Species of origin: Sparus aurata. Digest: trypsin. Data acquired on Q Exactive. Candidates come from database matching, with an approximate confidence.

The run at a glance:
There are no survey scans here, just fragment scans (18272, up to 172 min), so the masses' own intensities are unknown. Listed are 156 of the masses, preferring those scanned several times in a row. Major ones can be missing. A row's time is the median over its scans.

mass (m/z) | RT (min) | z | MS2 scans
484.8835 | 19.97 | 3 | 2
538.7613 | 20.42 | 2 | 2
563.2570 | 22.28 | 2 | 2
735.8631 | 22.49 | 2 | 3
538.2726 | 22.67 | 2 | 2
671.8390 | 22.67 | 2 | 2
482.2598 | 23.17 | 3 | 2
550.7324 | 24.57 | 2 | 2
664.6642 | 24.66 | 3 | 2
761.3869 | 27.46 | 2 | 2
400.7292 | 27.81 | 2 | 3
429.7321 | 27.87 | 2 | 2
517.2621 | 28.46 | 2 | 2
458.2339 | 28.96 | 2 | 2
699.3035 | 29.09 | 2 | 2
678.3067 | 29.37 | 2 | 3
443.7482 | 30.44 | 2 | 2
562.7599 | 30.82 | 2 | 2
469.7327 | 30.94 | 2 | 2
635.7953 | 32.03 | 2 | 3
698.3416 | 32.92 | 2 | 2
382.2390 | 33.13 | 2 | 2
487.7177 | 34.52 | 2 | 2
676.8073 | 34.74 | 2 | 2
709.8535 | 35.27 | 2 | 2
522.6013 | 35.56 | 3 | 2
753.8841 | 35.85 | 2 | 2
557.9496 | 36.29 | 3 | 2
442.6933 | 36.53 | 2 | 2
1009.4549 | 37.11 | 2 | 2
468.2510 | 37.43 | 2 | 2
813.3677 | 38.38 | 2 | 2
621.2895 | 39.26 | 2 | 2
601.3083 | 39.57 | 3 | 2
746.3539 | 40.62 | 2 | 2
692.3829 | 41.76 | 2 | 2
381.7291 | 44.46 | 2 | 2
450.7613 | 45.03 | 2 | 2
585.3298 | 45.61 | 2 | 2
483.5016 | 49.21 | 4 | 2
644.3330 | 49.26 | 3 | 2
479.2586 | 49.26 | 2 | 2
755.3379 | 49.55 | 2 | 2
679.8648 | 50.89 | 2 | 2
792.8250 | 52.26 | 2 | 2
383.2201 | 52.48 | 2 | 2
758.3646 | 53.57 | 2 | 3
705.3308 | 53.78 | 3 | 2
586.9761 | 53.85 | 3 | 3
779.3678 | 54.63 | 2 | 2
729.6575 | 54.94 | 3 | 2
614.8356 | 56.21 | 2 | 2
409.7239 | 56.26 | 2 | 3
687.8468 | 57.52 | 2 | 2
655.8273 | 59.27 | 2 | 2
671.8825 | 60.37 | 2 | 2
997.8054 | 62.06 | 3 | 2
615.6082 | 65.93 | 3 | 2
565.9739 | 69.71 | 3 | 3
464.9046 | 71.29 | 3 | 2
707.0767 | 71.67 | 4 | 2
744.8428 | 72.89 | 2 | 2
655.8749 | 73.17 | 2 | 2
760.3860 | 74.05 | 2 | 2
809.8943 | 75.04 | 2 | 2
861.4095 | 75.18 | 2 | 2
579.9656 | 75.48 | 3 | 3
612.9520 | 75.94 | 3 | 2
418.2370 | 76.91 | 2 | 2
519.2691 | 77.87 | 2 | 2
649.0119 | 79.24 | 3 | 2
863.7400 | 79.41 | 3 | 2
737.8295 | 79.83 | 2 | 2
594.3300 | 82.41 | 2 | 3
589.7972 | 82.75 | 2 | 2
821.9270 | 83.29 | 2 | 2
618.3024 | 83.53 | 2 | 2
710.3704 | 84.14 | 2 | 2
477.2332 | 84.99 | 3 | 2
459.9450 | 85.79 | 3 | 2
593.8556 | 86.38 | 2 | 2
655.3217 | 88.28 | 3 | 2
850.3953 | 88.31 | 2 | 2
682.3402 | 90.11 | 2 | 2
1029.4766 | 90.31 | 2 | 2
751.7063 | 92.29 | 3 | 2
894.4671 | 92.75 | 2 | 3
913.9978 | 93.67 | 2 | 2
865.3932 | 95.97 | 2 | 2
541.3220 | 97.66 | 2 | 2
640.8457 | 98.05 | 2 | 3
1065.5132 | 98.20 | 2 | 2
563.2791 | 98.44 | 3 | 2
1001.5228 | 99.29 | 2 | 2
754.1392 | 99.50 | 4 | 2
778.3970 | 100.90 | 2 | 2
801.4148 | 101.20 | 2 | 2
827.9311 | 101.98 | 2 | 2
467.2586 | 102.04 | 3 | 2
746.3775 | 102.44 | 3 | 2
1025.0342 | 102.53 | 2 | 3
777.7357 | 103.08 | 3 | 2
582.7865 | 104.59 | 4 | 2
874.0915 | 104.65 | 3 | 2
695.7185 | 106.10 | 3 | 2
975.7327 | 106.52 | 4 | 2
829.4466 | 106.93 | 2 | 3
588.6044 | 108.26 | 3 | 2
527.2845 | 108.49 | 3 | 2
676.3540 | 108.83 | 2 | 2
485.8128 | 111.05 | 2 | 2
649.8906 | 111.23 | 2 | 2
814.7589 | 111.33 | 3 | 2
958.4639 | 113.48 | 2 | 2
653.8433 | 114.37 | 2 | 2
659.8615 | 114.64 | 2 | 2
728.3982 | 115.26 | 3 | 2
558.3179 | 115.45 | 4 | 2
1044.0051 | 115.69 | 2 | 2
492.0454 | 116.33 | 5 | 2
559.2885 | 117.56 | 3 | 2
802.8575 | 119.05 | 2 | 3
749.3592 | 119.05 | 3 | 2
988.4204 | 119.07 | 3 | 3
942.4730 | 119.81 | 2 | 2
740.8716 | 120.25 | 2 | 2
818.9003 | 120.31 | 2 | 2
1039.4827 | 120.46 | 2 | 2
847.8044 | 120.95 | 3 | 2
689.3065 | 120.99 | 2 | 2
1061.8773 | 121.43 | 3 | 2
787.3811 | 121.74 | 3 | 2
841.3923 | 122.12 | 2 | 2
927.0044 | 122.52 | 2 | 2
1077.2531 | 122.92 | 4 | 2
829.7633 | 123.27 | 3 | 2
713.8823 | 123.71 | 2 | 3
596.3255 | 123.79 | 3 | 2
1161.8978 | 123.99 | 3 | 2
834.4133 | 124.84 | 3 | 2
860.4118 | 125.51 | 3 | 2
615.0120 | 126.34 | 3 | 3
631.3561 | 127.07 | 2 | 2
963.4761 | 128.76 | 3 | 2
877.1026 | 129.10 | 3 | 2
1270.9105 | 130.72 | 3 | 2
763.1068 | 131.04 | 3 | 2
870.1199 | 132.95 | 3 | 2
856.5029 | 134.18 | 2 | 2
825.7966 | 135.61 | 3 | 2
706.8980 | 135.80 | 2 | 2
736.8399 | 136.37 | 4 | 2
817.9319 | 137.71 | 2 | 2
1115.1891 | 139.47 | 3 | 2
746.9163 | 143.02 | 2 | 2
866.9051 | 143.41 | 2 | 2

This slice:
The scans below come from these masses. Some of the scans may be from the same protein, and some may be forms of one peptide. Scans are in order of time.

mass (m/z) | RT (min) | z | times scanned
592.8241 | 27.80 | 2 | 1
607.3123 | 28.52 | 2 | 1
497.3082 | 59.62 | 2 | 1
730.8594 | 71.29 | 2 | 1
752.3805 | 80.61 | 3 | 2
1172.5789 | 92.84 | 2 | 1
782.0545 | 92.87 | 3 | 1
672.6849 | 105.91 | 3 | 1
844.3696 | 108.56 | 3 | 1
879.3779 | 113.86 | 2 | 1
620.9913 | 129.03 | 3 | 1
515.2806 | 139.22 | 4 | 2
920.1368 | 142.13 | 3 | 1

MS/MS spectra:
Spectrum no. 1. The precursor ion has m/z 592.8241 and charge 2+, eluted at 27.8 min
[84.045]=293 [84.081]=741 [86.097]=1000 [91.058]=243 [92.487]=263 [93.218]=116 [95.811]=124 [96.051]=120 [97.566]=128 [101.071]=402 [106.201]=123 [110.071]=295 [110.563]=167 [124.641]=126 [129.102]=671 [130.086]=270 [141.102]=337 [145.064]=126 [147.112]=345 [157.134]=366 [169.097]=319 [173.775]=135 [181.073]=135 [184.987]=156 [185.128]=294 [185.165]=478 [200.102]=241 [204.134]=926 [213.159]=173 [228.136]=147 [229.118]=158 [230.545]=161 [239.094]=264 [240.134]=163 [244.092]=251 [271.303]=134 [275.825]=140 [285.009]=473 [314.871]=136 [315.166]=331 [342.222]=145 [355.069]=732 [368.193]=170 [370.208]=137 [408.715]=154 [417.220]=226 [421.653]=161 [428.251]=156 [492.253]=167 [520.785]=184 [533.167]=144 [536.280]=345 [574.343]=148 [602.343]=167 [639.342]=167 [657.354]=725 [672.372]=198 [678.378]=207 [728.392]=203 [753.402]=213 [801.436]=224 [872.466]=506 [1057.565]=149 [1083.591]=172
Candidate peptides:
  IAQGHFVVEGK | confident
Source protein: Aldose 1-epimerase (GALM, A0A671WL13)
Matched peaks: immonium L/I (86.097); y2 (204.134); immonium K-NH3 (84.081); y1-H2O (129.102); y8 (872.466); immonium Q (101.071); a2 (157.134); y1 (147.112); y10++ (536.280); y3-H2O (315.166); immonium H (110.071); b2 (185.128); immonium E-H2O (84.045); y1-NH3 (130.086); b7 (753.402); y6 (678.378); y9-NH3++ (492.253); b4 (370.208)

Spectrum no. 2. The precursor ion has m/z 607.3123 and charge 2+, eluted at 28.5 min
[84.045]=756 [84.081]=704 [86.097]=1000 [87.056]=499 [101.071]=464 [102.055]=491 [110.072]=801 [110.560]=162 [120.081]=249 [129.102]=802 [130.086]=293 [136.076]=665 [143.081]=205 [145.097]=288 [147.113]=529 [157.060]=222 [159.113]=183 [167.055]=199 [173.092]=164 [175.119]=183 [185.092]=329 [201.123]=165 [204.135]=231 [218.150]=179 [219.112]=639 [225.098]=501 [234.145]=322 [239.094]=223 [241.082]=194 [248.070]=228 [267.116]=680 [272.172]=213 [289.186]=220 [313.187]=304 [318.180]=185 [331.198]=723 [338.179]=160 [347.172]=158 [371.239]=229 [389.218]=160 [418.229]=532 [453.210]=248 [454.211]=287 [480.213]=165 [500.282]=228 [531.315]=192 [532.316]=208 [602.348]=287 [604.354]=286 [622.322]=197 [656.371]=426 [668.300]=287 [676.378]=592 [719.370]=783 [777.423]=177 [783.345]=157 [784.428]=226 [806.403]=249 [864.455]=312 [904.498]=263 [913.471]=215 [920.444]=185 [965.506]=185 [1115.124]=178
Candidate peptides:
  TAQEQGVEVPR | probable
Source protein: Sestrin 2 (SESN2, A0A671UCS2)
Matched peaks: immonium E-H2O (84.045); immonium E (102.055); immonium Q (101.071); y6 (656.371); a2 (145.097); y3 (371.239); y4 (500.282); y7 (784.428); y8 (913.471); y2 (272.172); y1 (175.119); b2 (173.092)
Looks chimeric with: C(+57.02)STSTPAVYAR, 2+, precursor 606.79. Ions: b2 (248.070); y6 (676.378); y7 (777.423); y8 (864.455); y9 (965.506)

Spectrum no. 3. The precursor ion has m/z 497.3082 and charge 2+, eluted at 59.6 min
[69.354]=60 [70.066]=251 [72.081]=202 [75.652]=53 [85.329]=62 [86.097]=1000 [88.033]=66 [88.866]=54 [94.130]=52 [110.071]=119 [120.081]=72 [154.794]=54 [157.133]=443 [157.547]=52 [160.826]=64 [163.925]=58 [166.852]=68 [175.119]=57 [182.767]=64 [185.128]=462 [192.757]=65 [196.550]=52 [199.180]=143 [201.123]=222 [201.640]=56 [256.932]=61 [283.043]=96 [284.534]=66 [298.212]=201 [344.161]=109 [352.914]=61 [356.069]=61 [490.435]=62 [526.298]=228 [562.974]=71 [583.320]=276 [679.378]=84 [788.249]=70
Candidate peptides:
  AILLGPPGAGK | probable
Source protein: Adenylate kinase 2, mitochondrial (AK2, A0A671XBJ9)
Matched peaks: immonium L/I (86.097); b2 (185.128); a2 (157.133); y7 (583.320); immonium P (70.066); y6 (526.298); b3 (298.212); y8-NH3 (679.378)

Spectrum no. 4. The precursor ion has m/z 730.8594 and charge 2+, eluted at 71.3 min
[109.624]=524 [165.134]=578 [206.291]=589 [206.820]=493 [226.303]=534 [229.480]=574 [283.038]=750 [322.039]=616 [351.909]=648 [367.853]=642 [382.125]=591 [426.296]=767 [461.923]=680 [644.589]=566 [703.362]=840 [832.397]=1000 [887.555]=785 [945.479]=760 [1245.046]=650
Candidate peptides:
  EASDLLEADQIEK | probable
Source protein: Oxidation resistance protein 1 (OXR1, A0A671VIS8)
Matched peaks: y7 (832.397); y6 (703.362); y8 (945.479)

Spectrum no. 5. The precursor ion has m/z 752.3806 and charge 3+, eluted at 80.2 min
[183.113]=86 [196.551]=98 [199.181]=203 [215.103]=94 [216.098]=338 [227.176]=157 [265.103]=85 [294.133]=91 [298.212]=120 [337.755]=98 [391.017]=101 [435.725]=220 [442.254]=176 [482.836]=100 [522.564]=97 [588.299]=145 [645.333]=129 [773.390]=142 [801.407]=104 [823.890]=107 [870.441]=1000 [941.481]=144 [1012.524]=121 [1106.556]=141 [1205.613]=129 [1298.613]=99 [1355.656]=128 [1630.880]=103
Candidate peptides:
  SQLTGTVNVEVDAAPQQDLNR | probable
Source protein: Keratin 15 (krt94, A0A671TYG4) (or a close relative)
Matched peaks: y7 (870.441); b2 (216.098); y7++ (435.725); b6 (588.299); y8 (941.481); y6 (773.390); y5 (645.333); y12 (1355.656); y9 (1012.524); b8 (801.407); internal-VD (215.103)

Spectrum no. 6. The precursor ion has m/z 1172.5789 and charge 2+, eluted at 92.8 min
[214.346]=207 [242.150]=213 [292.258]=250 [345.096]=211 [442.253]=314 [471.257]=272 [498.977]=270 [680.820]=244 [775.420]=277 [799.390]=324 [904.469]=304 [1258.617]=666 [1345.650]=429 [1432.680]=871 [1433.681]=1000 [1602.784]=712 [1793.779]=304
Candidate peptides:
  AAVASAAEAGISSPAADESEDALLK | probable
Source protein: 26S proteasome non-ATPase regulatory subunit 4 (PSMD4, A0A2R2YUM6)
Matched peaks: y14 isotope (1433.681); y14 (1432.680); y16 (1602.784); y12 (1258.617); y13 (1345.650); b10 (799.390); y8 (904.469); y7 (775.420); b6 (471.257); b3 (242.150)

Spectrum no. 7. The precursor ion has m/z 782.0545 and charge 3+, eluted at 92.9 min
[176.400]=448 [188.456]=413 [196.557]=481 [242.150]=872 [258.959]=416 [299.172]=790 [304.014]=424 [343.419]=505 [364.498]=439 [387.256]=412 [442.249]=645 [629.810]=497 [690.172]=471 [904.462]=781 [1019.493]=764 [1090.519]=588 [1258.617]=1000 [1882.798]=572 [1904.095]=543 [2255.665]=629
The same neutral mass as scan 6, at another charge and at about the same time. The peaks in common include that scan's b3, y8 and y12.
Candidate peptides:
  AAVASAAEAGISSPAADESEDALLK | possible
Source protein: 26S proteasome non-ATPase regulatory subunit 4 (PSMD4, A0A2R2YUM6), if the peptide is right
Matched peaks: y12 (1258.617); b3 (242.150); y8 (904.462); y9 (1019.493); y10 (1090.519); y12++ (629.810)

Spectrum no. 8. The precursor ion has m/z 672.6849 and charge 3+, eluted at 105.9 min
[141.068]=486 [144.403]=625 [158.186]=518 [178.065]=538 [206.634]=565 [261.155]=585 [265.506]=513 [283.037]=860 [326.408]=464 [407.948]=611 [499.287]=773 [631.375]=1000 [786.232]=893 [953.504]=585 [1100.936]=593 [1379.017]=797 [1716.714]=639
Candidate peptides:
  KGDVVEC(+57.02)QIDQLGSIINK | possible
Source protein: Fumarylacetoacetate hydrolase domain containing 2A (FAHD2A, A0A671U587), if the peptide is right
Matched peaks: y6 (631.375); b5 (499.287); y2 (261.155)

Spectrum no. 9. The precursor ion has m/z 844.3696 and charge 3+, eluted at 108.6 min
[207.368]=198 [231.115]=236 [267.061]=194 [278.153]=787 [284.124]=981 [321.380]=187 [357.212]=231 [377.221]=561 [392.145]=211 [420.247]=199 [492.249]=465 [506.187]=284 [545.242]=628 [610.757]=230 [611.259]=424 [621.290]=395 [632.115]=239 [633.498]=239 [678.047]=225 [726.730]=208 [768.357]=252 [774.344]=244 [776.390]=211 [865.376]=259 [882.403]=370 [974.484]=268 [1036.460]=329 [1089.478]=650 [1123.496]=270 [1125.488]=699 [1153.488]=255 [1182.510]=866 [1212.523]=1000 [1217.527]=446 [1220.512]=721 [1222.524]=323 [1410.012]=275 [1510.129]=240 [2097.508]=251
Candidate peptides:
  PADYNGRWEMVSNENFEDVMK | confident
Source protein: Cellular retinoic acid-binding protein 1 (RBP2, A0A185NW17)
Matched peaks: y10 (1212.523); b3 (284.124); y2 (278.153); b10 (1220.512); y9 (1125.488); b9 (1089.478); b9++ (545.242); y3 (377.221); y4 (492.249); y20++ (1217.527); y5 (621.290); y7 (882.403); internal-NFED (506.187); y7-NH3 (865.376); y6 (768.357); internal-MV (231.115); b10++ (610.757); internal-FED (392.145)

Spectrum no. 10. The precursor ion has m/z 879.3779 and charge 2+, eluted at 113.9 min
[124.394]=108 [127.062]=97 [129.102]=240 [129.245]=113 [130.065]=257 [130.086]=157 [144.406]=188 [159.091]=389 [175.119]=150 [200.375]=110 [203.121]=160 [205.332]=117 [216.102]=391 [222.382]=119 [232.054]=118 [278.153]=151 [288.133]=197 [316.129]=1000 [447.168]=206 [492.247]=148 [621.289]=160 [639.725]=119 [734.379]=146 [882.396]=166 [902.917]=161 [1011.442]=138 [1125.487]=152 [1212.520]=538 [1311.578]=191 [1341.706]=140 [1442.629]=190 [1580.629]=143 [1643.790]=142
Against scan 9, the neutral mass is about 773.35 Da lighter. The peaks in common include scan 9's y2, y4, y5, y7, y9 and y10. Shifted by that mass: scan 9's b9 to 316.129 (b2 here), b10 to 447.168 (b3 here).
Candidate peptides:
  WEMVSNENFEDVMK | confident
Source protein: Cellular retinoic acid-binding protein 1 (RBP2, A0A185NW17)
Matched peaks: b2 (316.129); y10 (1212.520); immonium W (159.091); y1-H2O (129.102); b3 (447.168); a2 (288.133); y11 (1311.578); y12 (1442.629); y7 (882.396); y5 (621.289); y1-NH3 (130.086); y9 (1125.487); y2 (278.153); y4 (492.247); y8 (1011.442)

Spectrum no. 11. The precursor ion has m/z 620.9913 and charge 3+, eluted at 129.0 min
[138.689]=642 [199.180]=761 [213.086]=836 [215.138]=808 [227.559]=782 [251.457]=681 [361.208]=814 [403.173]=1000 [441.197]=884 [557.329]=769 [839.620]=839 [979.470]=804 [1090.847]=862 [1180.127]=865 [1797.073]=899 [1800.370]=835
Candidate peptides:
  LLTQTPDLDLDQFVDK | possible
Source protein: Calnexin (CANX, A0A671UDM8), if the peptide is right
Matched peaks: internal-PDLD (441.197); y3 (361.208); y8 (979.470); b5 (557.329); a2 (199.180)

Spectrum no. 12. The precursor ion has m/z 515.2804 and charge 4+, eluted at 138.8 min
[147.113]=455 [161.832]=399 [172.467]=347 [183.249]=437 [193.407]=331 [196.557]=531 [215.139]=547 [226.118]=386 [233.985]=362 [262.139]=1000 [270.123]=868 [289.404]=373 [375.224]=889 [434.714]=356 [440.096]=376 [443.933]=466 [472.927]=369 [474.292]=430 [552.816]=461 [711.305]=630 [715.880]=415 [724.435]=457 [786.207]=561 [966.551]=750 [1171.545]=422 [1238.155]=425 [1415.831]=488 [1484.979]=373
Candidate peptides:
  QWIEGDLLHLEIHVLDK | probable
Source protein: Cellular retinoic acid-binding protein 1 (RBP2, A0A185NW17)
Matched peaks: y2 (262.139); y3 (375.224); y8 (966.551); b6-H2O (711.305); y11+++ (443.933); y6 (724.435); y1 (147.113); y4 (474.292)

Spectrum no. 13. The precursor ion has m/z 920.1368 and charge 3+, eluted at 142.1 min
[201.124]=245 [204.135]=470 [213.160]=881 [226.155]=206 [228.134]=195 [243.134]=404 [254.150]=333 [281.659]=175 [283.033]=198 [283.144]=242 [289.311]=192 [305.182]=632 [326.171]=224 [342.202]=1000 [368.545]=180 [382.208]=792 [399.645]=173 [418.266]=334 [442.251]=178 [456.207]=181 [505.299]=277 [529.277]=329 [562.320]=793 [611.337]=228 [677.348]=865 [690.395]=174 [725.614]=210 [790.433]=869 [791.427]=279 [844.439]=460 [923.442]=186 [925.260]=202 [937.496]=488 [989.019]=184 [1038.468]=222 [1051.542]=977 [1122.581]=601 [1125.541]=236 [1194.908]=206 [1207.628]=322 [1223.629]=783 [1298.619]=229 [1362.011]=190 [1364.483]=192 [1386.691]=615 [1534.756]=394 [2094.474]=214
Candidate peptides:
  VLEVSTSQPGVQFYTANFLDGSITGK | confident
Source protein: Aldose 1-epimerase (GALM, A0A671WL13)
Matched peaks: b3 (342.202); y10 (1051.542); b2 (213.160); y8 (790.433); y7 (677.348); y6 (562.320); internal-QPGV (382.208); y12 (1223.629); y3 (305.182); y13 (1386.691); y11 (1122.581); y9 (937.496); y2 (204.135); b8 (844.439); internal-LE (243.134); y4 (418.266); internal-PGV (254.150); internal-PGVQF (529.277); b12-H2O (1207.628); y5 (505.299); y4-NH3++ (201.124); b6-H2O (611.337); internal-VQ (228.134)

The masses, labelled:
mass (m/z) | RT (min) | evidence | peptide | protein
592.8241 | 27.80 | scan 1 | IAQGHFVVEGK | GALM
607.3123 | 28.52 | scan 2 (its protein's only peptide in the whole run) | TAQEQGVEVPR | SESN2 (rests on one peptide)
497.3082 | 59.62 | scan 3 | AILLGPPGAGK | AK2
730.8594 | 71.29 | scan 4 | EASDLLEADQIEK | OXR1
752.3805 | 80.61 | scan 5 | SQLTGTVNVEVDAAPQQDLNR | krt94 (or a close relative)
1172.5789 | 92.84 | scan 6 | AAVASAAEAGISSPAADESEDALLK | PSMD4
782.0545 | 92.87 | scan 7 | AAVASAAEAGISSPAADESEDALLK (uncertain) | PSMD4, if the peptide is right
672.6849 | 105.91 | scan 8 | KGDVVEC(+57.02)QIDQLGSIINK (uncertain) | FAHD2A, if the peptide is right
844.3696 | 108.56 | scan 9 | PADYNGRWEMVSNENFEDVMK | RBP2
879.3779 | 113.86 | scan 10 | WEMVSNENFEDVMK | RBP2
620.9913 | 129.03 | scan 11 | LLTQTPDLDLDQFVDK (uncertain) | CANX, if the peptide is right
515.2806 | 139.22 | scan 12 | QWIEGDLLHLEIHVLDK | RBP2
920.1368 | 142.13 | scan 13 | VLEVSTSQPGVQFYTANFLDGSITGK | GALM

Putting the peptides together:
- Scans 1 and 13: 2 peptides of Aldose 1-epimerase (GALM, A0A671WL13). These scans cover residues 82-92 and 270-295 of its 344 residues.
- Scans 9, 10 and 12: 3 peptides of Cellular retinoic acid-binding protein 1 (RBP2, A0A185NW17). These scans cover residues 2-22 and 109-125 of its 135 residues.